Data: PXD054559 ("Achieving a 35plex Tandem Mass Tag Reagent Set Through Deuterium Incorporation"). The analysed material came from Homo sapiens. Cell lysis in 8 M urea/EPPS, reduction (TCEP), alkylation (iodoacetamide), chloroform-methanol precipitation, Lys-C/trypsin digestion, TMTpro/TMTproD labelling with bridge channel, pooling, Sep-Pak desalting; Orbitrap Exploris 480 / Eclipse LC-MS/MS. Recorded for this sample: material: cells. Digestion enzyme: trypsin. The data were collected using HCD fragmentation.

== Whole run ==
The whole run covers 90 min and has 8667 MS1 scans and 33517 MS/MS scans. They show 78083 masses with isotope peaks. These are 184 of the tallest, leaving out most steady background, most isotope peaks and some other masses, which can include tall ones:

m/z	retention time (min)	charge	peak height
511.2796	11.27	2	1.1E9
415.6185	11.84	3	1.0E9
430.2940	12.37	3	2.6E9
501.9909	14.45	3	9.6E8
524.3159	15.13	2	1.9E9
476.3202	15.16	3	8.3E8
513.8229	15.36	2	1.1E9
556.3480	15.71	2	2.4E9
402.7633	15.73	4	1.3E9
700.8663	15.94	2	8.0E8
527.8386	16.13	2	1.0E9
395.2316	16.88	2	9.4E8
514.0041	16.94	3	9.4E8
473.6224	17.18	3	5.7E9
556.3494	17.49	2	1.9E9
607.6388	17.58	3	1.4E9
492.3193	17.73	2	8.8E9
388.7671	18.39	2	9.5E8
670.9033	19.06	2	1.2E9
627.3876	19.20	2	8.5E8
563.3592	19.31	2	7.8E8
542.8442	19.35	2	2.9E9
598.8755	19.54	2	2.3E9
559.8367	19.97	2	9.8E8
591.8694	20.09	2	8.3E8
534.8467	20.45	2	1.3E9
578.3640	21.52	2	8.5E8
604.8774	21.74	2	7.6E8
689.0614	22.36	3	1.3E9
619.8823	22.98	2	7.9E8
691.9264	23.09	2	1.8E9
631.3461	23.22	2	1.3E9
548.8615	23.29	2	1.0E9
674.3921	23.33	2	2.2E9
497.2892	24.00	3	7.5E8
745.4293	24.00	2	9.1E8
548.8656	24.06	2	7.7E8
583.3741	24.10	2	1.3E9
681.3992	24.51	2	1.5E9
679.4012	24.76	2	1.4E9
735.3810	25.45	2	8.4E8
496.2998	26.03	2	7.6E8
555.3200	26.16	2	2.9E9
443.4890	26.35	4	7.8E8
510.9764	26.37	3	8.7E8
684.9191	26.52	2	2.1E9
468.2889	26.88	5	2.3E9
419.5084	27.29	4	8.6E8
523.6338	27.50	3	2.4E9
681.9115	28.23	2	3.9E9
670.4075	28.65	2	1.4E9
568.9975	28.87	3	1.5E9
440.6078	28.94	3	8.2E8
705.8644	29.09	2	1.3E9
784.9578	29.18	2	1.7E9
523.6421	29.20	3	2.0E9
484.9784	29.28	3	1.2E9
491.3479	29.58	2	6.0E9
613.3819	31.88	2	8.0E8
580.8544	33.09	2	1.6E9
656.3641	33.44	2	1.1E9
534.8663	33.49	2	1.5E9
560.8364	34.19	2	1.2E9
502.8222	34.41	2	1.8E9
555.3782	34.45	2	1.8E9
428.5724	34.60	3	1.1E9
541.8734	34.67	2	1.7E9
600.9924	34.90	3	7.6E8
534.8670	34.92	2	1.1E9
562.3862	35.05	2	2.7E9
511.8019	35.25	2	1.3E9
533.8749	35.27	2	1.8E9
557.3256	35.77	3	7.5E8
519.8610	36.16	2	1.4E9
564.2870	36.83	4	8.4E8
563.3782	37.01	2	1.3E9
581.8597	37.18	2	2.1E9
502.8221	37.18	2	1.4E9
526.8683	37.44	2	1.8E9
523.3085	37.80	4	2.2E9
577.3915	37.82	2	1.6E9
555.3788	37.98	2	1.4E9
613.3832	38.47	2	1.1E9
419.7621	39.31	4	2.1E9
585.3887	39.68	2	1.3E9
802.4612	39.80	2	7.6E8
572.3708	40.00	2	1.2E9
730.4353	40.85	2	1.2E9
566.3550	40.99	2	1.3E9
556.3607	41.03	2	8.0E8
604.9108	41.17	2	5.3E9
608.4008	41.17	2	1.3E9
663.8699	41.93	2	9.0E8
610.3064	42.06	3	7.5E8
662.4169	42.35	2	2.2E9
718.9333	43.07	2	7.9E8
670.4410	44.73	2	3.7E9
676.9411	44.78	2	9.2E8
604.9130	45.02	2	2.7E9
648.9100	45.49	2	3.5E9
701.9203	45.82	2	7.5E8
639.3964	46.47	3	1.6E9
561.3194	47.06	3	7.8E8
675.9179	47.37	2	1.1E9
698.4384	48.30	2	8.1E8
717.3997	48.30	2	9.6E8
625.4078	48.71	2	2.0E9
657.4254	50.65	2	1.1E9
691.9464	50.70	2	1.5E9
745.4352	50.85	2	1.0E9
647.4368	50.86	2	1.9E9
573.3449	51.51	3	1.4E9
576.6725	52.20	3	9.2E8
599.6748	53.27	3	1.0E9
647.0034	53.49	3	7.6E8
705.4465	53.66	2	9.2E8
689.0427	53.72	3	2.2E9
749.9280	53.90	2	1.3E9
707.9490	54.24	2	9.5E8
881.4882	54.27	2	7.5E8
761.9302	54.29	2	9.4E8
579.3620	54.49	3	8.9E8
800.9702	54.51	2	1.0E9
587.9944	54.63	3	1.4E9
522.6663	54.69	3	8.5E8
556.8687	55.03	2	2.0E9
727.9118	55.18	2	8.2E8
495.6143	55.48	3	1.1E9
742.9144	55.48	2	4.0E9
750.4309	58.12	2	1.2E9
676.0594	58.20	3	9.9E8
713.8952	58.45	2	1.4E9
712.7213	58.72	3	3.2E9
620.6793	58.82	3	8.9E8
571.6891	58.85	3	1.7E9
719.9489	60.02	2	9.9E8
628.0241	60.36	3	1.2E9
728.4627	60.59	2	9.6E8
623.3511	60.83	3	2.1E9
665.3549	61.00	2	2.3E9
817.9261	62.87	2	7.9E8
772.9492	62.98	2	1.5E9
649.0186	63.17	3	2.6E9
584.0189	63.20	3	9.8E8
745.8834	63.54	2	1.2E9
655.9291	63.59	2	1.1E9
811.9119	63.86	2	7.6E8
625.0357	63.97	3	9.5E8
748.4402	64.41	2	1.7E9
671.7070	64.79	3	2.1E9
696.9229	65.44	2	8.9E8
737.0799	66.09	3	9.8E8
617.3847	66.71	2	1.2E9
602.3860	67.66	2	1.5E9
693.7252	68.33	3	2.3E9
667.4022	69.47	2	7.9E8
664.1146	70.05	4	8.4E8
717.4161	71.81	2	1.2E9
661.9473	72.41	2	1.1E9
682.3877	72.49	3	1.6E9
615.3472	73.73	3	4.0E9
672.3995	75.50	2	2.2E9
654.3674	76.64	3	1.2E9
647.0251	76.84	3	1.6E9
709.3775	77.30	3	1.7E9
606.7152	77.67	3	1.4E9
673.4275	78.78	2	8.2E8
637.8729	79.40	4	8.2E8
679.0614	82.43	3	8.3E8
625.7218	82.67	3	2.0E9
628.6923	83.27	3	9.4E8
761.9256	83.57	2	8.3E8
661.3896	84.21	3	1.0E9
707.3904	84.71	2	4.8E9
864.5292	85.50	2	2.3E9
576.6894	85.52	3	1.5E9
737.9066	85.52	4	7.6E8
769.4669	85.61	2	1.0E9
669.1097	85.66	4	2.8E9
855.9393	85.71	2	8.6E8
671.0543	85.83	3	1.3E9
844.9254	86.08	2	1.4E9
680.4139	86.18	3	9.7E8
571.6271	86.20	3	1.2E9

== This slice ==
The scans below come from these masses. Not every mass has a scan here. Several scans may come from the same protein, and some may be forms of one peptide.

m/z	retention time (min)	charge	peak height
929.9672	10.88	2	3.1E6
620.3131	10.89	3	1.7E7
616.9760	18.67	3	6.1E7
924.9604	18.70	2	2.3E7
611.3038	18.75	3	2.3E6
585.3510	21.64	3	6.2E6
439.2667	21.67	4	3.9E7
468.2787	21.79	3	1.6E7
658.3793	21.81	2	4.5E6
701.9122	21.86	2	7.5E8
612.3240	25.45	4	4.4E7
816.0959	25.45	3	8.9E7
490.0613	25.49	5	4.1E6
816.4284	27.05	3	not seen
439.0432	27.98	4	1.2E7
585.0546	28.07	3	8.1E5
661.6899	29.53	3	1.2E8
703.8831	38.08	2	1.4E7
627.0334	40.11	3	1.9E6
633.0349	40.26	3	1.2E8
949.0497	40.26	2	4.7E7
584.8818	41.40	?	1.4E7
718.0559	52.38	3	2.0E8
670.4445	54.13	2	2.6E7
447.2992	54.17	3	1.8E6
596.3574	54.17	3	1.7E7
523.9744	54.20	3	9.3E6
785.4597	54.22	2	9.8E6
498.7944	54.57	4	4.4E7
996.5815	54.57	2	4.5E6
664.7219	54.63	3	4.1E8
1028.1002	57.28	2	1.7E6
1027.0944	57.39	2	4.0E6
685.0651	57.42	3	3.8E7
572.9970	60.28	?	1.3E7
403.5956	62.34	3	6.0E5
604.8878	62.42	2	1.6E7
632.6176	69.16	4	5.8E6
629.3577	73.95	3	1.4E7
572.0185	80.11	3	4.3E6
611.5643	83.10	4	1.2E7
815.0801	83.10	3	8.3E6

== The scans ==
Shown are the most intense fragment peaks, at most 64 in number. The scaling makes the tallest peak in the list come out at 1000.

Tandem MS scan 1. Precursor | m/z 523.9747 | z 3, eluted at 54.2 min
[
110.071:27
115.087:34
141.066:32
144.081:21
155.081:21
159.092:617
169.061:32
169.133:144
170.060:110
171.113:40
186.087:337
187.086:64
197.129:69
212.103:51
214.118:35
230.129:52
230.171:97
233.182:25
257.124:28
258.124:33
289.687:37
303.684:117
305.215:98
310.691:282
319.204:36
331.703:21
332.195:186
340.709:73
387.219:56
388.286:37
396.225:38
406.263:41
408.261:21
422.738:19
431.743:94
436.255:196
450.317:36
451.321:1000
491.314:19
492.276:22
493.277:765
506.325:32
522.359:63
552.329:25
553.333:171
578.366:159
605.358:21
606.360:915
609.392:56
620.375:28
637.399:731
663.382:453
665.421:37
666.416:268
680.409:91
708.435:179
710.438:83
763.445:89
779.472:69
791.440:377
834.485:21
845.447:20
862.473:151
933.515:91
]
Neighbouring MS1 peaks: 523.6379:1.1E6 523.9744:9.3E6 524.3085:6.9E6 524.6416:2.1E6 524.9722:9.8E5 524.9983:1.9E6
Labelled peaks: 451.321 = y1; 637.399 = y2; 319.204 = y2++; 708.435 = y3; 779.472 = y4; 436.255 = b1; 493.277 = b2; 606.360 = b3; 663.382 = b4; 791.440 = b5; 862.473 = b6; 933.515 = b7; 620.375 = y2-NH3; 310.691 = y2-NH3++; 845.447 = b6-NH3; 408.261 = a1; 578.366 = a3; 763.445 = a5; 834.485 = a6; 171.113 = internal GL; 186.087 = internal GQ; 230.129 = internal AW-CO; 257.124 = internal GQA; 258.124 = internal AW; 159.092 = immonium W; 305.215 = whole tag
Proposed peptides:
  [TMTpro]-MGLGQAAWK[TMTpro] (prob. 99%)
Protein: Fumarylacetoacetase (FAH, P16930)

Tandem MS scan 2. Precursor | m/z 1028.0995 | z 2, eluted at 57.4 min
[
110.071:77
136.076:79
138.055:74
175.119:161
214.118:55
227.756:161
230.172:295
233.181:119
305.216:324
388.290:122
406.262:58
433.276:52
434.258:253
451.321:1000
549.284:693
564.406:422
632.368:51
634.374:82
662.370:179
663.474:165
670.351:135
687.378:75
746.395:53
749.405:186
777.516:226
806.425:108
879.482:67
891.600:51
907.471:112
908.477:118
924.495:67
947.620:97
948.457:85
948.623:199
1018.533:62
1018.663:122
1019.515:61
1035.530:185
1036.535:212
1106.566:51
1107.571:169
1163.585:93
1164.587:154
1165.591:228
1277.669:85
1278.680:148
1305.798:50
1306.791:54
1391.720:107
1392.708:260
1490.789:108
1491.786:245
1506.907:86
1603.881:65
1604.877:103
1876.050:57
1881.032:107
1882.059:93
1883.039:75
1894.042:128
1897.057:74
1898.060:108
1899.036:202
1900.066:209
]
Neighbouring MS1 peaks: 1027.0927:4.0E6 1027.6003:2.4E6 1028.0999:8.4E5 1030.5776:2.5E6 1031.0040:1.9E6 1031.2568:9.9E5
Labelled peaks: 451.321 = y1; 564.406 = y2; 663.474 = y3; 777.516 = y4; 947.620 = y6; 1018.663 = y7; 434.258 = b1; 549.284 = b2; 662.370 = b3; 749.405 = b4; 806.425 = b5; 907.471 = b6; 1035.530 = b7; 1106.566 = b8; 1163.585 = b9; 406.262 = a1; 634.374 = a3; 879.482 = a6; 214.118 = internal NV; 305.216 = whole tag; 908.477 = b6 isotope; 948.623 = y6 isotope; 1036.535 = b7 isotope; 1107.571 = b8 isotope; 1164.587 = b9 isotope; 1165.591 = b9 2nd isotope
Proposed peptides:
  [TMTpro]-EDLSGTQAGLNVIK[TMTpro] as its M+2 isotope (prob. 99%)
Protein: Cilia- and flagella-associated protein 298 (CFAP298, P57076)

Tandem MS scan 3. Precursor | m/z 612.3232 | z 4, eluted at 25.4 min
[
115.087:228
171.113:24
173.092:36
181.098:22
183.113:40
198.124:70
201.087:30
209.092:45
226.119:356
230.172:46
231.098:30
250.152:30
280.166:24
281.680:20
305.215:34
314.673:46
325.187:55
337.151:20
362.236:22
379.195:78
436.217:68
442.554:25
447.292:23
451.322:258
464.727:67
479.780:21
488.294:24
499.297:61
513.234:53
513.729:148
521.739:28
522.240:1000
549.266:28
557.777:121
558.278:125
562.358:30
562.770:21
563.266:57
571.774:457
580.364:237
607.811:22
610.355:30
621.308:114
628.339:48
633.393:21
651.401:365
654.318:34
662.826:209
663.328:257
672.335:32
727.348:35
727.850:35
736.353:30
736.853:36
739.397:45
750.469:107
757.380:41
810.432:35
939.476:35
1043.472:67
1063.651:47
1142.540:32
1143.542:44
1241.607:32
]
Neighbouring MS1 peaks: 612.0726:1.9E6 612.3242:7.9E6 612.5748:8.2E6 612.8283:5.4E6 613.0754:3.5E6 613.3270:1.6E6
Labelled peaks: 451.322 = y1; 580.364 = y2; 651.401 = y3; 750.469 = y4; 488.294 = y6++; 362.236 = b1; 499.297 = b2; 250.152 = b2++; 628.339 = b3; 314.673 = b3++; 757.380 = b4; 379.195 = b4++; 436.217 = b5++; 464.727 = b6++; 1043.472 = b7; 522.240 = b7++; 1142.540 = b8; 571.774 = b8++; 1241.607 = b9; 621.308 = b9++; 736.353 = b11++; 562.358 = y2-H2O; 281.680 = y2-H2O++; 633.393 = y3-H2O; 479.780 = y6-NH3++; 513.234 = b7-H2O++; 513.729 = b7-NH3++; 562.770 = b8-H2O++; 563.266 = b8-NH3++; 662.826 = b10-H2O++; 727.348 = b11-H2O++; 171.113 = internal VA; 173.092 = internal AE-CO; 198.124 = internal PQ-CO; 201.087 = internal AE; 226.119 = internal PQ; 231.098 = internal TE; 325.187 = internal PQV; 305.215 = whole tag; 663.328 = b10-H2O++ isotope; 727.850 = b11-H2O++ isotope; 736.853 = b11++ isotope; 1143.542 = b8 isotope
Proposed peptides:
  [TMTpro]-GHEENGDVVTEPQVAEK[TMTpro] (prob. 99%)
Protein: ATP-binding cassette sub-family F member 2 (ABCF2, Q9UG63)

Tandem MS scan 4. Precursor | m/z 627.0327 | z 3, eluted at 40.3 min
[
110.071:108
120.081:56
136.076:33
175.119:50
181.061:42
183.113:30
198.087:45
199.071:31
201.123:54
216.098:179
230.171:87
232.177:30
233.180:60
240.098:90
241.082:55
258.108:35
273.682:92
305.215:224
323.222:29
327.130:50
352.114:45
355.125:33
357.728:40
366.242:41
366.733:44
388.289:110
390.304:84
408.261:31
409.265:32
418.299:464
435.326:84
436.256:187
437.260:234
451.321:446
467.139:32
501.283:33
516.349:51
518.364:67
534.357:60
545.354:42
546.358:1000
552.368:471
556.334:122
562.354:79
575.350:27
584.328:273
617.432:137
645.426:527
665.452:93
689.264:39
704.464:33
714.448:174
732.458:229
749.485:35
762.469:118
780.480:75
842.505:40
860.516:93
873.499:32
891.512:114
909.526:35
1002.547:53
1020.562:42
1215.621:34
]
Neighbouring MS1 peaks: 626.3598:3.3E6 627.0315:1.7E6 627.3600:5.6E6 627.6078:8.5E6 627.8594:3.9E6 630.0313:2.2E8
Labelled peaks: no ion series assigned
Proposed peptides: unknown

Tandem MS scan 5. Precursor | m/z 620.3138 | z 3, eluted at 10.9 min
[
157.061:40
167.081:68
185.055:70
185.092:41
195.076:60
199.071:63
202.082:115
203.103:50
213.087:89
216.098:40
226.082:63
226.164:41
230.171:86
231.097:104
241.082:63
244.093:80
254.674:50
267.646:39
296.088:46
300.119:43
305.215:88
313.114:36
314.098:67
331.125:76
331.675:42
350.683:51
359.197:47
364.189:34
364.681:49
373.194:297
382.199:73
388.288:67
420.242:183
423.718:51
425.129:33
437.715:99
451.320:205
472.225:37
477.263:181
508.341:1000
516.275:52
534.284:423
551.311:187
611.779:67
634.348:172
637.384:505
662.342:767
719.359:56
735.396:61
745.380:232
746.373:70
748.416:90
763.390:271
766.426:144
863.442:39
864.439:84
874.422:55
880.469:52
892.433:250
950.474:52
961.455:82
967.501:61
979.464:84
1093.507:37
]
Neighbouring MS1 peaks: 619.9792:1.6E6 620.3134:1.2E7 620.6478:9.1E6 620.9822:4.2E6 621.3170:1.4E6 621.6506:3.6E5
Labelled peaks: 451.320 = y1; 226.164 = y1++; 508.341 = y2; 254.674 = y2++; 637.384 = y3; 766.426 = y4; 880.469 = y5; 967.501 = y6; 420.242 = b1; 477.263 = b2; 534.284 = b3; 662.342 = b4; 763.390 = b5; 892.433 = b6; 979.464 = b7; 1093.507 = b8; 748.416 = y4-H2O; 863.442 = y5-NH3; 950.474 = y6-NH3; 516.275 = b3-H2O; 745.380 = b5-H2O; 874.422 = b6-H2O; 961.455 = b7-H2O; 634.348 = a4; 735.396 = a5; 864.439 = a6; 202.082 = internal SN; 203.103 = internal TE-CO; 213.087 = internal TE-H2O; 216.098 = internal NE-CO; 226.082 = internal NE-H2O; 231.097 = internal TE; 244.093 = internal NE; 313.114 = internal ESN-H2O; 331.125 = internal ESN; 305.215 = whole tag
Proposed peptides:
  [TMTpro]-DGGQTESNEEGK[TMTpro] (prob. 99%)
Protein: Ubiquitin-associated protein 2-like (UBAP2L, Q14157)

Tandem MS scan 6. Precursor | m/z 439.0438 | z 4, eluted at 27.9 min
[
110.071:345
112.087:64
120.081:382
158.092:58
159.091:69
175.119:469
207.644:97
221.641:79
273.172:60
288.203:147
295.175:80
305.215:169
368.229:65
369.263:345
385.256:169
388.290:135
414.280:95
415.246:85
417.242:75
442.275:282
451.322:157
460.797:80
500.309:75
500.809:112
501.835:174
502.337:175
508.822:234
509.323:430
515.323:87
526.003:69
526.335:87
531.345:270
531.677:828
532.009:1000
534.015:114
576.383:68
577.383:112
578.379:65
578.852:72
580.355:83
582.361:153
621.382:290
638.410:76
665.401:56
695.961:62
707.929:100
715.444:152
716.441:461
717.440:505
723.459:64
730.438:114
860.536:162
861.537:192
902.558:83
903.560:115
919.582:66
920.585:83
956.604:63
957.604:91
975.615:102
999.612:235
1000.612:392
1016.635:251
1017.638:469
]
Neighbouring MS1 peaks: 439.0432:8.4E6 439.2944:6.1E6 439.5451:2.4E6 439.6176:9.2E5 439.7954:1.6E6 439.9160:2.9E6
Labelled peaks: 175.119 = y1; 288.203 = y2; 385.256 = y3; 638.410 = y5; 919.582 = y8; 1016.635 = y9; 508.822 = y9++; 369.263 = b1++; 501.835 = b4++; 158.092 = y1-NH3; 368.229 = y3-NH3; 621.382 = y5-NH3; 902.558 = y8-NH3; 999.612 = y9-NH3; 500.309 = y9-NH3++; 112.087 = immonium R-NH3; 305.215 = whole tag; 502.337 = b4++ isotope
Proposed peptides:
  [TMTpro]-K[TMTpro]PPALPRPIR (prob. 99%)
Protein: Retinaldehyde dehydrogenase 3 (ALDH1A3, P47895)

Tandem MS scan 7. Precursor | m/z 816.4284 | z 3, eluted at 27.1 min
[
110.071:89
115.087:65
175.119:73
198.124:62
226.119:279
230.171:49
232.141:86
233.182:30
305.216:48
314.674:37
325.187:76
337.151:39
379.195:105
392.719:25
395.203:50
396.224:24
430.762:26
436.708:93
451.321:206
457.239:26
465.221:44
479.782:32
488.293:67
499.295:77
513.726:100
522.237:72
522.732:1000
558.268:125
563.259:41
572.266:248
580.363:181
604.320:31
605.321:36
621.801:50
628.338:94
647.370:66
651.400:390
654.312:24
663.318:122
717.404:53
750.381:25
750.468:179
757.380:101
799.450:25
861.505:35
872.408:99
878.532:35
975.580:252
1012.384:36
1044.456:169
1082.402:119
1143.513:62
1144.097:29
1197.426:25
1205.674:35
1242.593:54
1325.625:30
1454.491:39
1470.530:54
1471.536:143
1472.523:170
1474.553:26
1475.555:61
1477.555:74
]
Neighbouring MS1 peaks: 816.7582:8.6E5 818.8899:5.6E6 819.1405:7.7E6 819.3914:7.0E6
Against scan 3, this peptide measures about 1.00 Da heavier. The peaks in common include scan 3's b3++, b4, b4++, y1, y2, y3, y4 and y6++. Shifted by that mass, divided by the ion's charge: scan 3's b5++ to 436.708, b6++ to 465.221, b7 to 1044.456, b7++ to 522.732, b8++ to 572.266.
Labelled peaks: 451.321 = y1; 580.363 = y2; 651.400 = y3; 750.468 = y4; 878.532 = y5; 975.580 = y6; 488.293 = y6++; 1205.674 = y8; 499.295 = b2; 628.338 = b3; 314.674 = b3++; 757.380 = b4; 379.195 = b4++; 872.408 = b5; 436.708 = b5++; 465.221 = b6++; 1044.456 = b7; 522.732 = b7++; 572.266 = b8++; 1242.593 = b9; 621.801 = b9++; 861.505 = y5-NH3; 430.762 = y5-H2O++; 479.782 = y6-NH3++; 513.726 = b7-H2O++; 563.259 = b8-H2O++; 1325.625 = b10-H2O; 663.318 = b10-H2O++; 198.124 = internal PQ-CO; 226.119 = internal PQ; 325.187 = internal PQV; 396.224 = internal PQVA; 110.071 = immonium H; 305.216 = whole tag
Proposed peptides:
  [TMTpro]-GHEEN[Deamidated]GDVVTEPQVAEK[TMTpro] (prob. 99%)
Protein: ATP-binding cassette sub-family F member 2 (ABCF2, Q9UG63)

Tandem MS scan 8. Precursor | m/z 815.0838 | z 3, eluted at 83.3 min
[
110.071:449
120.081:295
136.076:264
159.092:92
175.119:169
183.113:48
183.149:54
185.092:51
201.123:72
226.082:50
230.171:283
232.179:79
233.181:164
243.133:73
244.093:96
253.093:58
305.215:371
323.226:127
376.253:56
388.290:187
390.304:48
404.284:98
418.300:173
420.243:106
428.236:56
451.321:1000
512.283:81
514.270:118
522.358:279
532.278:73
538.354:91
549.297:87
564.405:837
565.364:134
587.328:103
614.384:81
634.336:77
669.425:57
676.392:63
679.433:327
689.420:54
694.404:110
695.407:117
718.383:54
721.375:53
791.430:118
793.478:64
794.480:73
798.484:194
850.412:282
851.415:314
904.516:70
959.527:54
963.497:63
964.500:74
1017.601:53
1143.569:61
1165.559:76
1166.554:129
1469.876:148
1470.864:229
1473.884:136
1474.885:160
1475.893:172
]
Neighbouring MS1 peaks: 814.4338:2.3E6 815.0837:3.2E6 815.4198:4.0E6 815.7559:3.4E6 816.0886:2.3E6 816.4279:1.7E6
Labelled peaks: 451.321 = y1; 565.364 = y2; 694.404 = y3; 793.478 = y4; 420.243 = b1; 634.336 = b3; 721.375 = b4; 850.412 = b5; 963.497 = b6; 1165.559 = b8; 676.392 = y3-H2O; 904.516 = y5-H2O; 305.215 = whole tag; 964.500 = b6 isotope
Proposed peptides:
  [TMTpro]-DVDSEISDLENEVENK[TMTpro] (prob. 99%)
Protein: Structural maintenance of chromosomes protein 6 (SMC6, Q96SB8)

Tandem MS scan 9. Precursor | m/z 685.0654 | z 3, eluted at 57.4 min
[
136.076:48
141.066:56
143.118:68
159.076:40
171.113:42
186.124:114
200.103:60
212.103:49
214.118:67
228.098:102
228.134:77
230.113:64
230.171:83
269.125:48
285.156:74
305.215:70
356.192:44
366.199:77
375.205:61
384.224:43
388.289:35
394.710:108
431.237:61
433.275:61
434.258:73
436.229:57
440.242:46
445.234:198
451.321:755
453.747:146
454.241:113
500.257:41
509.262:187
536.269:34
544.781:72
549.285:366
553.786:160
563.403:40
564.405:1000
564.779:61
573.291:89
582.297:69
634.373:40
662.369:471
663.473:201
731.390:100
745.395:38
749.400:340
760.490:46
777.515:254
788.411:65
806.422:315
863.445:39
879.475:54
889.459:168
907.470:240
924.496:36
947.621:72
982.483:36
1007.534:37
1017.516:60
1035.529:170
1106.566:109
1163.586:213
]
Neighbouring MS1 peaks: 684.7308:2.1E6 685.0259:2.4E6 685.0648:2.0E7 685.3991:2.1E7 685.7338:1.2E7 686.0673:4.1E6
Labelled peaks: 451.321 = y1; 564.405 = y2; 663.473 = y3; 777.515 = y4; 947.621 = y6; 434.258 = b1; 549.285 = b2; 662.369 = b3; 749.400 = b4; 806.422 = b5; 907.470 = b6; 1035.529 = b7; 1106.566 = b8; 1163.586 = b9; 760.490 = y4-NH3; 731.390 = b4-H2O; 788.411 = b5-H2O; 889.459 = b6-H2O; 1017.516 = b7-H2O; 634.373 = a3; 879.475 = a6; 1007.534 = a7; 141.066 = internal GT-H2O; 143.118 = internal GL-CO; 159.076 = internal GT; 171.113 = internal GL; 186.124 = internal NV-CO; 200.103 = internal QA; 212.103 = internal TQ-H2O; 214.118 = internal NV; 228.134 = internal LN; 230.113 = internal TQ; 285.156 = internal GLN; 356.192 = internal AGLN; 384.224 = internal GLNV; 305.215 = whole tag
Proposed peptides:
  [TMTpro]-EDLSGTQAGLNVIK[TMTpro] (prob. 99%)
Protein: Cilia- and flagella-associated protein 298 (CFAP298, P57076)

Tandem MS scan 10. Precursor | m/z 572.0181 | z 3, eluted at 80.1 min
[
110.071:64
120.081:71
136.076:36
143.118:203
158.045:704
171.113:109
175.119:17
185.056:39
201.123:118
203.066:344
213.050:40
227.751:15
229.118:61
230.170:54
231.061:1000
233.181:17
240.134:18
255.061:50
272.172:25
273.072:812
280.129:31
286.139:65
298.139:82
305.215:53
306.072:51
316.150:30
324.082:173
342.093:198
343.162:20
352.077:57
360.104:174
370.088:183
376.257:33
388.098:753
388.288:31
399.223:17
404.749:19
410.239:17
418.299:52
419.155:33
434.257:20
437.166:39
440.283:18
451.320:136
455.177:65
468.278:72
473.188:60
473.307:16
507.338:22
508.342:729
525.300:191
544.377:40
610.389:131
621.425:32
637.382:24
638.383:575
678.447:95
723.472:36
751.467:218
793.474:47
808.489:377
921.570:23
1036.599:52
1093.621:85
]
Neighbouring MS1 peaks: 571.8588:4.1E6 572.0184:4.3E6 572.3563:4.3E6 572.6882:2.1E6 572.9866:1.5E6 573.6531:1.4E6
Labelled peaks: 451.320 = y1; 508.342 = y2; 621.425 = y3; 678.447 = y4; 793.474 = y5; 468.278 = b1; 525.300 = b2; 638.383 = b3; 751.467 = b4; 808.489 = b5; 921.570 = b6; 1036.599 = b7; 1093.621 = b8; 440.283 = a1; 610.389 = a3; 723.472 = a4; 286.139 = internal GLN[Deamidated]; 343.162 = internal GLN[Deamidated]G; 399.223 = internal IGLN[Deamidated]; 136.076 = immonium Y; 305.215 = whole tag
Proposed peptides:
  [TMTpro]-YGLIGLN[Deamidated]GIGK[TMTpro] (prob. 99%)
Protein: ATP-binding cassette sub-family F member 2 (ABCF2, Q9UG63)

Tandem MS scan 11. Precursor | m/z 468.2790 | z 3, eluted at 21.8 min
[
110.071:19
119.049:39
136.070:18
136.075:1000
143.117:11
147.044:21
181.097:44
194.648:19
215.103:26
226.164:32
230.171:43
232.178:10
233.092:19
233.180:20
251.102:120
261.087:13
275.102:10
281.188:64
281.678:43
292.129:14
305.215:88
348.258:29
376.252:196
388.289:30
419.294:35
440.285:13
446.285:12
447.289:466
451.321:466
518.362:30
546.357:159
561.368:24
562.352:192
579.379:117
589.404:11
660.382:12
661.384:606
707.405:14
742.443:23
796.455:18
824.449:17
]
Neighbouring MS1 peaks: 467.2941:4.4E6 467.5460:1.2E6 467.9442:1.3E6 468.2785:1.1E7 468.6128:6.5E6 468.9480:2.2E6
Labelled peaks: 451.321 = y1; 226.164 = y1++; 579.379 = y2; 742.443 = y3; 376.252 = b1; 447.289 = b2; 546.357 = b3; 661.384 = b4; 824.449 = b5; 561.368 = y2-H2O; 562.352 = y2-NH3; 281.678 = y2-NH3++; 348.258 = a1; 419.294 = a2; 518.362 = a3; 796.455 = a5; 215.103 = internal VD; 292.129 = internal YQ; 136.075 = immonium Y; 305.215 = whole tag
Proposed peptides:
  [TMTpro]-AAVDYQK[TMTpro] (prob. 99%)
Protein: S-adenosylmethionine synthase isoform type-2 (MAT2A, P31153)

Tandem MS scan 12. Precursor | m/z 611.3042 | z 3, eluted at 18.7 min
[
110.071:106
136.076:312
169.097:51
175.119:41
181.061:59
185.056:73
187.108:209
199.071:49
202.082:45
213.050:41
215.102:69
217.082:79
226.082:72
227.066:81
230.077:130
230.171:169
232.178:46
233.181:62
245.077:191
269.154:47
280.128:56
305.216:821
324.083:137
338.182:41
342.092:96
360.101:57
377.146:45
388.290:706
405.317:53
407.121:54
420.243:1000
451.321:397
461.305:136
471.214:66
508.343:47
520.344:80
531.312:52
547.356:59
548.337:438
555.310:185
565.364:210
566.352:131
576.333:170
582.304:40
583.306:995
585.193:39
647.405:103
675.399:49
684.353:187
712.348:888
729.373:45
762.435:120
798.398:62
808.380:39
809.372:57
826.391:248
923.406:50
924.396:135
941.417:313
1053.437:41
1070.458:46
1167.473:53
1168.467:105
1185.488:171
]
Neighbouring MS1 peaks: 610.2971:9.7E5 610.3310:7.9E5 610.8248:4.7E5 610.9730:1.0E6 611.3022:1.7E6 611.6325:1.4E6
Labelled peaks: 451.321 = y1; 548.337 = y2; 647.405 = y3; 762.435 = y4; 420.243 = b1; 583.306 = b2; 712.348 = b3; 826.391 = b4; 941.417 = b5; 1070.458 = b6; 1185.488 = b7; 531.312 = y2-NH3; 808.380 = b4-H2O; 809.372 = b4-NH3; 923.406 = b5-H2O; 924.396 = b5-NH3; 1053.437 = b6-NH3; 1167.473 = b7-H2O; 1168.467 = b7-NH3; 555.310 = a2; 684.353 = a3; 798.398 = a4; 187.108 = internal DV-CO; 202.082 = internal ND-CO; 215.102 = internal DV; 217.082 = internal DE-CO; 227.066 = internal DE-H2O; 230.077 = internal ND; 245.077 = internal DE; 342.092 = internal DED-H2O; 360.101 = internal DED; 136.076 = immonium Y; 305.216 = whole tag
Proposed peptides:
  [TMTpro]-DYENDEDVN[Ammonia-loss]K[TMTpro] (prob. 40%)
Protein: Trafficking protein particle complex subunit 3 (TRAPPC3, O43617), if the peptide is right

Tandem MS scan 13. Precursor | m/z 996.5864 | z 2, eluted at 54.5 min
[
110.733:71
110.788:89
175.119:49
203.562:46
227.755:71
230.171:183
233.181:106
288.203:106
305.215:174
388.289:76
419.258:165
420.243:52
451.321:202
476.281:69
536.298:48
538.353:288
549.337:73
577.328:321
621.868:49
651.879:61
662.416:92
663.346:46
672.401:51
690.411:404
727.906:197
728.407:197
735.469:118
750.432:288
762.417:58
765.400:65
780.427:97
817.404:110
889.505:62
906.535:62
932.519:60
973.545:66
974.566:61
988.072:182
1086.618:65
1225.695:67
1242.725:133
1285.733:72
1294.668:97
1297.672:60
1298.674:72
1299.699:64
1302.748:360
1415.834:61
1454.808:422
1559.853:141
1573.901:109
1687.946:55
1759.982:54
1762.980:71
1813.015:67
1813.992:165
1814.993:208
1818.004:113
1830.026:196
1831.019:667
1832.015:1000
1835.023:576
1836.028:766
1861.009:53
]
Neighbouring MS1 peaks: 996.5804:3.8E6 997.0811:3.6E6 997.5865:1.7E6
Labelled peaks: 451.321 = y1; 538.353 = y2; 750.432 = y4; 906.535 = y5; 1302.748 = y8; 651.879 = y8++; 1415.834 = y9; 1573.901 = y11; 419.258 = b1; 476.281 = b2; 577.328 = b3; 690.411 = b4; 973.545 = b6; 1086.618 = b7; 1242.725 = b8; 621.868 = b8++; 1454.808 = b10; 727.906 = b10++; 889.505 = y5-NH3; 1285.733 = y8-NH3; 672.401 = b4-H2O; 1225.695 = b8-NH3; 762.417 = b11-H2O++; 549.337 = a3; 662.416 = a4; 988.072 = prec-NH3++; 765.400 = internal PWLRPD; 305.215 = whole tag; 728.407 = b10++ isotope
Proposed peptides:
  [TMTpro]-NGTLPWLRPDSK[TMTpro] (prob. 90%)
Protein: S-adenosylmethionine synthase isoform type-2 (MAT2A, P31153)

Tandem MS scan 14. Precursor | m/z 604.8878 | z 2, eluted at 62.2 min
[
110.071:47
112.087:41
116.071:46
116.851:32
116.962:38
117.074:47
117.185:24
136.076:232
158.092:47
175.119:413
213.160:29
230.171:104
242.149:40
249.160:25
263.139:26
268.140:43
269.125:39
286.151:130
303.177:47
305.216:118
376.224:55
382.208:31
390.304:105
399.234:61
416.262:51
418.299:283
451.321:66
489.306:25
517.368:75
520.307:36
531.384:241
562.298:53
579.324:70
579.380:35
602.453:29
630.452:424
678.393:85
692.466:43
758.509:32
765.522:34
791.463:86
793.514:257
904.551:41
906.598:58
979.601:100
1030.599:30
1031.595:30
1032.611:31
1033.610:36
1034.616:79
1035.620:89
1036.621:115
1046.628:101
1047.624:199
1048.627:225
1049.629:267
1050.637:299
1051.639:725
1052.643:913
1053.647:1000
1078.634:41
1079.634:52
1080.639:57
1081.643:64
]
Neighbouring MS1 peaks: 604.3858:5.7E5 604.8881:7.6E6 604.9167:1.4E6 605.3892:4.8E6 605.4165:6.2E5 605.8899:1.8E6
Labelled peaks: 175.119 = y1; 303.177 = y2; 416.262 = y3; 579.324 = y4; 678.393 = y5; 418.299 = b1; 531.384 = b2; 630.452 = b3; 793.514 = b4; 906.598 = b5; 158.092 = y1-NH3; 286.151 = y2-NH3; 399.234 = y3-NH3; 562.298 = y4-NH3; 390.304 = a1; 602.453 = a3; 765.522 = a4; 376.224 = internal IVY; 489.306 = internal IVYL; 112.087 = immonium R-NH3; 136.076 = immonium Y; 305.216 = whole tag
Proposed peptides:
  [TMTpro]-LIVYLQR (prob. 99%)
Protein: Thiamine-triphosphatase (THTPA, Q9BU02)

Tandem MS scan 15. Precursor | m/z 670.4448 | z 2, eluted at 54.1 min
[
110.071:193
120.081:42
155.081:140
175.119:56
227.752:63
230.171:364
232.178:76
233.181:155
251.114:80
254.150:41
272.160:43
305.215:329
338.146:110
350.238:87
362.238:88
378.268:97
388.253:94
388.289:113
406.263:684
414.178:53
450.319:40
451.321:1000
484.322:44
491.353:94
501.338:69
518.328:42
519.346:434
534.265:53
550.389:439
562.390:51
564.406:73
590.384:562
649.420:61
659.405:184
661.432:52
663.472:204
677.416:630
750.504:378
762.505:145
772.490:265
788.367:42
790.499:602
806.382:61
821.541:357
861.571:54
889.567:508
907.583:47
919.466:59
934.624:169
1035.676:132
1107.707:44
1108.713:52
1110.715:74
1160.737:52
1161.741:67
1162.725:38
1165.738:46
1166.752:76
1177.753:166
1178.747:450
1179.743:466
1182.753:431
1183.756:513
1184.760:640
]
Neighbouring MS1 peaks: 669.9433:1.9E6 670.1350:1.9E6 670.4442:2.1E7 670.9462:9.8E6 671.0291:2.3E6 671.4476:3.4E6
Labelled peaks: 451.321 = y1; 550.389 = y2; 663.472 = y3; 750.504 = y4; 821.541 = y5; 934.624 = y6; 406.263 = b1; 519.346 = b2; 590.384 = b3; 677.416 = b4; 790.499 = b5; 889.567 = b6; 501.338 = b2-H2O; 659.405 = b4-H2O; 772.490 = b5-H2O; 378.268 = a1; 491.353 = a2; 562.390 = a3; 649.420 = a4; 762.505 = a5; 861.571 = a6; 661.432 = prec-H2O++; 254.150 = internal IAS-H2O; 272.160 = internal IAS; 305.215 = whole tag
Proposed peptides:
  [TMTpro]-TIASLVK[TMTpro] (prob. 99%)
Protein: REST corepressor 3 (RCOR3, Q9P2K3)

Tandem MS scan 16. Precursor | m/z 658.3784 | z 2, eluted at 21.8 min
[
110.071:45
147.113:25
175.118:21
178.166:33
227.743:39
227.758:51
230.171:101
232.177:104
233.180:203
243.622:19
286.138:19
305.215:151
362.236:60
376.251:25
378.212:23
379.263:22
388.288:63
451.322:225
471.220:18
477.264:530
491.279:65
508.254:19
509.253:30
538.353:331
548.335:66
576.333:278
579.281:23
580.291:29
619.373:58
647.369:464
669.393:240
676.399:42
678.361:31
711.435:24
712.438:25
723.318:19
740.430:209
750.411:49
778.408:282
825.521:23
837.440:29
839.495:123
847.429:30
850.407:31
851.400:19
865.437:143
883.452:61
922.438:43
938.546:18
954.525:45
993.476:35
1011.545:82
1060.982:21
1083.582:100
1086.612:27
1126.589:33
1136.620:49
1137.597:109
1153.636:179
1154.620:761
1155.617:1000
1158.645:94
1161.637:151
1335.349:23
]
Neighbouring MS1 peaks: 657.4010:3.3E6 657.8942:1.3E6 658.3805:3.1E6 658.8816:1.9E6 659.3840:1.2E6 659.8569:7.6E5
Labelled peaks: 451.322 = y1; 538.353 = y2; 669.393 = y3; 740.430 = y4; 839.495 = y5; 954.525 = y6; 362.236 = b1; 477.264 = b2; 576.333 = b3; 647.369 = b4; 778.408 = b5; 865.437 = b6; 847.429 = b6-H2O; 548.335 = a3; 619.373 = a4; 750.411 = a5; 286.138 = internal DVA; 305.215 = whole tag
Proposed peptides:
  [TMTpro]-GDVAMSK[TMTpro] (prob. 99%)
Protein: AP-1 complex subunit mu-2 (AP1M2, Q9Y6Q5)

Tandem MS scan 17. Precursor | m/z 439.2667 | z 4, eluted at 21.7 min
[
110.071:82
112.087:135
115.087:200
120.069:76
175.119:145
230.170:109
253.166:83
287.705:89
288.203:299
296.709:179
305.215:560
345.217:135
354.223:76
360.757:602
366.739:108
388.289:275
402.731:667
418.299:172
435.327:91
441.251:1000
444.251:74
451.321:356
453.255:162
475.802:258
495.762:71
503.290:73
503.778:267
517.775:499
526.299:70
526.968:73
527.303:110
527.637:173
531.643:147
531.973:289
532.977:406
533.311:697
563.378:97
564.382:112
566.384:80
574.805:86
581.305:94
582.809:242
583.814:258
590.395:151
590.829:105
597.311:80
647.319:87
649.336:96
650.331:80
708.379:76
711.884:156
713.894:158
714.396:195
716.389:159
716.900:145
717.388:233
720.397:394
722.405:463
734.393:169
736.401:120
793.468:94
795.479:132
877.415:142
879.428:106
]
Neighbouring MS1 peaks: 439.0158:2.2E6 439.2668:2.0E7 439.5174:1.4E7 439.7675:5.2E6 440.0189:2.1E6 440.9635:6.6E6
Labelled peaks: 451.321 = y1; 360.757 = y3++; 475.802 = y5++; 533.311 = y6++; 590.829 = y7++; 418.299 = b1; 287.705 = b2++; 345.217 = b3++; 402.731 = b4++; 453.255 = b5++; 517.775 = b6++; 590.395 = y2-NH3; 444.251 = b5-H2O++; 112.087 = immonium R-NH3; 305.215 = whole tag
Proposed peptides:
  [TMTpro]-LRDDTELRK[TMTpro] (prob. 99%)
Protein: Fumarylacetoacetase (FAH, P16930)

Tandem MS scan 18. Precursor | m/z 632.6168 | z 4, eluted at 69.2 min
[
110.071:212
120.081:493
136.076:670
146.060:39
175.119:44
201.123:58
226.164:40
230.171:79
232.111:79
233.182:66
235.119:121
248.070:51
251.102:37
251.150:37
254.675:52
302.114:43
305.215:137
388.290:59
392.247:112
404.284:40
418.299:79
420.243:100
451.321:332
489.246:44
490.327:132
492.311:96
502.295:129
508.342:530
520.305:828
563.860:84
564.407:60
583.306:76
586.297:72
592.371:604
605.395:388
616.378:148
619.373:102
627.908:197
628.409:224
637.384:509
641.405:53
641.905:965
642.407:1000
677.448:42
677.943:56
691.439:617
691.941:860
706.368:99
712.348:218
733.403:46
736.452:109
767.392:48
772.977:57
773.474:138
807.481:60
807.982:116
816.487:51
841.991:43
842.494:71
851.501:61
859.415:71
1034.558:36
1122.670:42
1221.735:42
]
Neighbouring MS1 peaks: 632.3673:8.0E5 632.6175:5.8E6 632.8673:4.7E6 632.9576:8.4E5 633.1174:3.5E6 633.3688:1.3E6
Labelled peaks: 451.321 = y1; 226.164 = y1++; 508.342 = y2; 254.675 = y2++; 637.384 = y3; 736.452 = y4; 490.327 = b3++; 563.860 = b4++; 592.371 = b5++; 641.905 = b6++; 691.439 = b7++; 772.977 = b8++; 816.487 = b9++; 619.373 = y3-H2O; 807.481 = b9-H2O++; 248.070 = internal SC[Carbamidomethyl]; 251.102 = internal YS; 120.081 = immonium F; 136.076 = immonium Y; 305.215 = whole tag; 642.407 = b6++ isotope; 691.941 = b7++ isotope
Proposed peptides:
  [TMTpro]-K[TMTpro]IEFGVVYSC[Carbamidomethyl]VEGK[TMTpro] (prob. 98%)
Protein: Inositol monophosphatase 1 (IMPA1, P29218)

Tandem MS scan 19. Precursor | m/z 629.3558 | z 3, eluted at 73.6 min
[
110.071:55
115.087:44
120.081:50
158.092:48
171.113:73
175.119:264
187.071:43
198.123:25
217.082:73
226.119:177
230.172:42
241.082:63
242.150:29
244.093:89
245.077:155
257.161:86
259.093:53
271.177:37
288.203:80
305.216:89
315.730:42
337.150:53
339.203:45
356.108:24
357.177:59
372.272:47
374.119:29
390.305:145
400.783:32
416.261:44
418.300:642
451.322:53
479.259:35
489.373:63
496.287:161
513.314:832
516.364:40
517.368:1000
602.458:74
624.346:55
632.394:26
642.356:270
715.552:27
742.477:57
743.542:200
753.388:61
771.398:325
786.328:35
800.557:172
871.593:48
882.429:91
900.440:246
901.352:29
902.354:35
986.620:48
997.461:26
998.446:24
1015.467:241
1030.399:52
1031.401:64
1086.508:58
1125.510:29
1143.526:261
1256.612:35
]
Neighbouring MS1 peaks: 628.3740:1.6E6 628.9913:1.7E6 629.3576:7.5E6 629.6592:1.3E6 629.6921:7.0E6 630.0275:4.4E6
Labelled peaks: 175.119 = y1; 288.203 = y2; 416.261 = y3; 513.314 = y4; 257.161 = y4++; 642.356 = y5; 771.398 = y6; 900.440 = y7; 1015.467 = y8; 1086.508 = y9; 1143.526 = y10; 1256.612 = y11; 418.300 = b1; 517.368 = b2; 743.542 = b4; 800.557 = b5; 871.593 = b6; 986.620 = b7; 158.092 = y1-NH3; 271.177 = y2-NH3; 496.287 = y4-NH3; 624.346 = y5-H2O; 753.388 = y6-H2O; 882.429 = y7-H2O; 997.461 = y8-H2O; 998.446 = y8-NH3; 1125.510 = y10-H2O; 390.305 = a1; 489.373 = a2; 602.458 = a3; 171.113 = internal LG; 187.071 = internal AD; 198.123 = internal PQ-CO; 217.082 = internal DE-CO; 226.119 = internal PQ; 241.082 = internal EE-H2O; 242.150 = internal QL; 244.093 = internal GAD; 245.077 = internal DE; 259.093 = internal EE; 339.203 = internal PQL; 356.108 = internal DEE-H2O; 357.177 = internal LGAD; 374.119 = internal DEE; 305.216 = whole tag
Proposed peptides:
  [TMTpro]-LVLLGADEEEPQLR (prob. 99%)
Protein: Thiamine-triphosphatase (THTPA, Q9BU02)

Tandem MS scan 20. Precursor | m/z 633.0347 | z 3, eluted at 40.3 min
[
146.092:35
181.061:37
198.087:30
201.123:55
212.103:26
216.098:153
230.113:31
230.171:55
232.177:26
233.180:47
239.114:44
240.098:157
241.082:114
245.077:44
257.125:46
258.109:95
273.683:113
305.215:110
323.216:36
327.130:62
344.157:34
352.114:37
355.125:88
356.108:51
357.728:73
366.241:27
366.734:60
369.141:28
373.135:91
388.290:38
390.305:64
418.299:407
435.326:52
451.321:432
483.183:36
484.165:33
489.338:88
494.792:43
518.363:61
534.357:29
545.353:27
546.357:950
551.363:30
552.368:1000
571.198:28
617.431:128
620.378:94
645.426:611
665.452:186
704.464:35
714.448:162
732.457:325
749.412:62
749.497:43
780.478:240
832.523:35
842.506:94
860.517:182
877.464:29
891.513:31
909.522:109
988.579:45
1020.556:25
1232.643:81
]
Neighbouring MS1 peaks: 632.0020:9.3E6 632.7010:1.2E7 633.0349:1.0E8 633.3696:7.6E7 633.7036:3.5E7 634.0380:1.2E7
Labelled peaks: 451.321 = y1; 552.368 = y2; 665.452 = y3; 780.478 = y4; 909.522 = y5; 418.299 = b1; 546.357 = b2; 645.426 = b3; 732.457 = b4; 860.517 = b5; 988.579 = b6; 1232.643 = b8; 534.357 = y2-H2O; 891.513 = y5-H2O; 1020.556 = y6-NH3; 714.448 = b4-H2O; 842.506 = b5-H2O; 390.305 = a1; 518.363 = a2; 617.431 = a3; 704.464 = a4; 832.523 = a5; 198.087 = internal SQ-H2O; 216.098 = internal SQ; 230.113 = internal QE-CO; 240.098 = internal QE-H2O; 245.077 = internal ED; 257.125 = internal QQ; 258.109 = internal QE; 344.157 = internal SQQ; 355.125 = internal QED-H2O; 373.135 = internal QED; 305.215 = whole tag
Proposed peptides:
  [TMTpro]-LQVSQQEDITK[TMTpro] (prob. 99%)
Protein: Inositol monophosphatase 1 (IMPA1, P29218)

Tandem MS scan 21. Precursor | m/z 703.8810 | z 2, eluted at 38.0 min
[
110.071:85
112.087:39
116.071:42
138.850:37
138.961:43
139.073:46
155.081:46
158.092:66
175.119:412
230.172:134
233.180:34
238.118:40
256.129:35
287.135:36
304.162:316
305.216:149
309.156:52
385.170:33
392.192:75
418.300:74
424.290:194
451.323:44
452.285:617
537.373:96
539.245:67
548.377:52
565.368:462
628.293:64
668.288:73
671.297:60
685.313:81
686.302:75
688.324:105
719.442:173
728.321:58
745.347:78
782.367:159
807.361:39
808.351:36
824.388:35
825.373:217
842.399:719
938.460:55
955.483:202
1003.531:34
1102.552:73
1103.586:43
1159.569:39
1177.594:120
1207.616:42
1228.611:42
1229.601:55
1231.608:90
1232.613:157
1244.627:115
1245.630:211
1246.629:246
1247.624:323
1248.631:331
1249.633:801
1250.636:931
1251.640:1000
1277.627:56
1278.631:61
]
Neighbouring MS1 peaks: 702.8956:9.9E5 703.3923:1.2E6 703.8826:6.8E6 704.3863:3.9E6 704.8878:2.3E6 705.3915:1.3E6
Labelled peaks: 175.119 = y1; 304.162 = y2; 688.324 = y6; 745.347 = y7; 842.399 = y8; 955.483 = y9; 452.285 = b1; 565.368 = b2; 719.442 = b4; 158.092 = y1-NH3; 287.135 = y2-NH3; 671.297 = y6-NH3; 728.321 = y7-NH3; 824.388 = y8-H2O; 825.373 = y8-NH3; 938.460 = y9-NH3; 424.290 = a1; 537.373 = a2; 238.118 = internal PGT-H2O; 256.129 = internal PGT; 309.156 = internal PGPG; 385.170 = internal PGTE; 539.245 = internal PGPGTE; 112.087 = immonium R-NH3; 305.216 = whole tag
Proposed peptides:
  [TMTpro]-FLPGPGTEER (prob. 90%)
Protein: Thiamine-triphosphatase (THTPA, Q9BU02)

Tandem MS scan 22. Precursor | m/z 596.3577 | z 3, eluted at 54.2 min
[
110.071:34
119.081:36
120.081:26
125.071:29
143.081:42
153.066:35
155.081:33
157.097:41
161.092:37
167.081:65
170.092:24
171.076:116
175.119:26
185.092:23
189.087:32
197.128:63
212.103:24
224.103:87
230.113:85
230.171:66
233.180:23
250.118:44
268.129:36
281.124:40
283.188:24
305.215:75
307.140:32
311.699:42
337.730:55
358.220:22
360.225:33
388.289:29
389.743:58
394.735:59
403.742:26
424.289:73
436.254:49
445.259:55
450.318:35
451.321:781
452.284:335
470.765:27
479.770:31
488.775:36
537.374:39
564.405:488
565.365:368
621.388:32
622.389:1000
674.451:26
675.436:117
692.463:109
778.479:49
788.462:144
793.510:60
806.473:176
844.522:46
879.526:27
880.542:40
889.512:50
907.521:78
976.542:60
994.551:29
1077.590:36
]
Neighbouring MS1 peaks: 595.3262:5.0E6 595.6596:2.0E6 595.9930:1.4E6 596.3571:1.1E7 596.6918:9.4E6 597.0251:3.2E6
Labelled peaks: 451.321 = y1; 564.405 = y2; 692.463 = y3; 793.510 = y4; 880.542 = y5; 452.284 = b1; 565.365 = b2; 622.389 = b3; 806.473 = b5; 907.521 = b6; 994.551 = b7; 674.451 = y3-H2O; 675.436 = y3-NH3; 788.462 = b5-H2O; 889.512 = b6-H2O; 976.542 = b7-H2O; 1077.590 = b8-H2O; 424.289 = a1; 537.374 = a2; 778.479 = a5; 879.526 = a6; 155.081 = internal GP; 157.097 = internal PS-CO; 161.092 = internal ST-CO; 167.081 = internal PS-H2O; 171.076 = internal ST-H2O; 185.092 = internal PS; 189.087 = internal ST; 212.103 = internal TQ-H2O; 230.113 = internal TQ; 120.081 = immonium F; 305.215 = whole tag
Proposed peptides:
  [TMTpro]-FLGPSTSTQIK[TMTpro] (prob. 99%)
Protein: BTB/POZ domain-containing protein KCTD18 (KCTD18, Q6PI47)

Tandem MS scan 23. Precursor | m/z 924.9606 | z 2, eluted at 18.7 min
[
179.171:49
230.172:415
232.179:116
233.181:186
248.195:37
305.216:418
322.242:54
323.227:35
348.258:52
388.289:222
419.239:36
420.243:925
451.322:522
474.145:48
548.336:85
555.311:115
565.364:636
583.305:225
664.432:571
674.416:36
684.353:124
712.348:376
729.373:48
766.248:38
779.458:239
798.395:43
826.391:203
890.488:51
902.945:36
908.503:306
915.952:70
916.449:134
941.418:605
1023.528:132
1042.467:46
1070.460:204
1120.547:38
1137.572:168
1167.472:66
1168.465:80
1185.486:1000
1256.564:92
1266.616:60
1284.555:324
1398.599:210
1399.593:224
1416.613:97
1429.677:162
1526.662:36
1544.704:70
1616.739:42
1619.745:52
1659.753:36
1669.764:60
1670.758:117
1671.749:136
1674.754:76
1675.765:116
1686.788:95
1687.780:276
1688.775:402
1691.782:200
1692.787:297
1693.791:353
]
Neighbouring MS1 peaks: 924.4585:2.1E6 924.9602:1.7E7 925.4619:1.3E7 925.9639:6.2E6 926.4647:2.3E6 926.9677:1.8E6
Labelled peaks: 451.322 = y1; 565.364 = y2; 664.432 = y3; 779.458 = y4; 908.503 = y5; 1023.528 = y6; 1137.572 = y7; 1266.616 = y8; 1429.677 = y9; 420.243 = b1; 583.305 = b2; 712.348 = b3; 826.391 = b4; 941.418 = b5; 1070.460 = b6; 1185.486 = b7; 1284.555 = b8; 1398.599 = b9; 548.336 = y2-NH3; 890.488 = y5-H2O; 1120.547 = y7-NH3; 1167.472 = b7-H2O; 1168.465 = b7-NH3; 555.311 = a2; 684.353 = a3; 798.395 = a4; 1042.467 = a6; 1256.564 = a8; 915.952 = prec-H2O++; 916.449 = prec-NH3++; 474.145 = internal NDED; 305.216 = whole tag; 1399.593 = b9 isotope
Proposed peptides:
  [TMTpro]-DYENDEDVNK[TMTpro] (prob. 99%)
Protein: Trafficking protein particle complex subunit 3 (TRAPPC3, O43617)

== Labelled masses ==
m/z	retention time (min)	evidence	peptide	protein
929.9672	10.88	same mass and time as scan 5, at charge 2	[TMTpro]-DGGQTESNEEGK[TMTpro]	UBAP2L
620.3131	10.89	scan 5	[TMTpro]-DGGQTESNEEGK[TMTpro]	UBAP2L
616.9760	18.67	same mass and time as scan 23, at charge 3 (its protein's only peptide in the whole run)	[TMTpro]-DYENDEDVNK[TMTpro]	TRAPPC3 (rests on one peptide)
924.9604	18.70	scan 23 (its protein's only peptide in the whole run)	[TMTpro]-DYENDEDVNK[TMTpro]	TRAPPC3 (rests on one peptide)
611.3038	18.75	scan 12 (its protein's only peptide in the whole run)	[TMTpro]-DYENDEDVN[Ammonia-loss]K[TMTpro] (only a guess)	TRAPPC3, if the peptide is right (rests on one peptide)
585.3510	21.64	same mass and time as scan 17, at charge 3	[TMTpro]-LRDDTELRK[TMTpro]	FAH
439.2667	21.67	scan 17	[TMTpro]-LRDDTELRK[TMTpro]	FAH
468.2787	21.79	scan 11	[TMTpro]-AAVDYQK[TMTpro]	MAT2A
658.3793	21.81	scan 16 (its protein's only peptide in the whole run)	[TMTpro]-GDVAMSK[TMTpro]	AP1M2 (rests on one peptide)
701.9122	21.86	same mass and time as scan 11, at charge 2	[TMTpro]-AAVDYQK[TMTpro]	MAT2A
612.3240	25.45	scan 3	[TMTpro]-GHEENGDVVTEPQVAEK[TMTpro]	ABCF2
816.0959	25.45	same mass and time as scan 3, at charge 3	[TMTpro]-GHEENGDVVTEPQVAEK[TMTpro]	ABCF2
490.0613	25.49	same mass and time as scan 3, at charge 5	[TMTpro]-GHEENGDVVTEPQVAEK[TMTpro]	ABCF2
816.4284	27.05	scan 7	[TMTpro]-GHEEN[Deamidated]GDVVTEPQVAEK[TMTpro]	ABCF2
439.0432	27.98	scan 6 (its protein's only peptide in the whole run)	[TMTpro]-K[TMTpro]PPALPRPIR	ALDH1A3 (rests on one peptide)
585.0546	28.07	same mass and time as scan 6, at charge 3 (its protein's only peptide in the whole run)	[TMTpro]-K[TMTpro]PPALPRPIR	ALDH1A3 (rests on one peptide)
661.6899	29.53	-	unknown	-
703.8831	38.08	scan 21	[TMTpro]-FLPGPGTEER	THTPA
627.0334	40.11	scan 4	unknown	-
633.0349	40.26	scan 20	[TMTpro]-LQVSQQEDITK[TMTpro]	IMPA1
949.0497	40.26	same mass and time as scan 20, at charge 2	[TMTpro]-LQVSQQEDITK[TMTpro]	IMPA1
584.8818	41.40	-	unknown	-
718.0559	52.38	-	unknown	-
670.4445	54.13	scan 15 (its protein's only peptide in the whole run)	[TMTpro]-TIASLVK[TMTpro]	RCOR3 (rests on one peptide)
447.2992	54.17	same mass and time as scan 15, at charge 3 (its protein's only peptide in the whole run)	[TMTpro]-TIASLVK[TMTpro]	RCOR3 (rests on one peptide)
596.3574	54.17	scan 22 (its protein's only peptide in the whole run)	[TMTpro]-FLGPSTSTQIK[TMTpro]	KCTD18 (rests on one peptide)
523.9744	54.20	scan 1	[TMTpro]-MGLGQAAWK[TMTpro]	FAH
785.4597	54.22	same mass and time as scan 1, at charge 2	[TMTpro]-MGLGQAAWK[TMTpro]	FAH
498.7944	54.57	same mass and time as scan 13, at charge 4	[TMTpro]-NGTLPWLRPDSK[TMTpro]	MAT2A
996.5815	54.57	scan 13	[TMTpro]-NGTLPWLRPDSK[TMTpro]	MAT2A
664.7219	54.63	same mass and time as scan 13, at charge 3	[TMTpro]-NGTLPWLRPDSK[TMTpro]	MAT2A
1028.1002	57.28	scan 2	[TMTpro]-EDLSGTQAGLNVIK[TMTpro] as its M+2 isotope	CFAP298
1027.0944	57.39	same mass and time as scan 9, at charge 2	[TMTpro]-EDLSGTQAGLNVIK[TMTpro]	CFAP298
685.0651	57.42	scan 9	[TMTpro]-EDLSGTQAGLNVIK[TMTpro]	CFAP298
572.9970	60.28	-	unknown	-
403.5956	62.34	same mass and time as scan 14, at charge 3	[TMTpro]-LIVYLQR	THTPA
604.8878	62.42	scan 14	[TMTpro]-LIVYLQR	THTPA
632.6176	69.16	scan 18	[TMTpro]-K[TMTpro]IEFGVVYSC[Carbamidomethyl]VEGK[TMTpro]	IMPA1
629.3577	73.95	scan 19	[TMTpro]-LVLLGADEEEPQLR	THTPA
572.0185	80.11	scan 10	[TMTpro]-YGLIGLN[Deamidated]GIGK[TMTpro]	ABCF2
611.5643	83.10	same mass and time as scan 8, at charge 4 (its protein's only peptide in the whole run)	[TMTpro]-DVDSEISDLENEVENK[TMTpro]	SMC6 (rests on one peptide)
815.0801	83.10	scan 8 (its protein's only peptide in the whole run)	[TMTpro]-DVDSEISDLENEVENK[TMTpro]	SMC6 (rests on one peptide)

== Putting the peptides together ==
- Scans 1 and 17: 2 peptides of Fumarylacetoacetase (FAH, P16930). These scans cover residues 71-79 and 96-104 of its 419 residues.
- Scans 3, 7 and 10: 2 peptides of ATP-binding cassette sub-family F member 2 (ABCF2, Q9UG63). These scans cover residues 26-42 and 114-124 of its 623 residues.
- Scans 11 and 13: 2 peptides of S-adenosylmethionine synthase isoform type-2 (MAT2A, P31153). These scans cover residues 75-81 and 170-181 of its 395 residues.
- Scans 14, 19 and 21: 3 peptides of Thiamine-triphosphatase (THTPA, Q9BU02). These scans cover residues 12-21, 130-143 and 194-200 of its 230 residues.
- Scans 18 and 20: 2 peptides of Inositol monophosphatase 1 (IMPA1, P29218). These scans cover residues 116-129 and 146-156 of its 277 residues.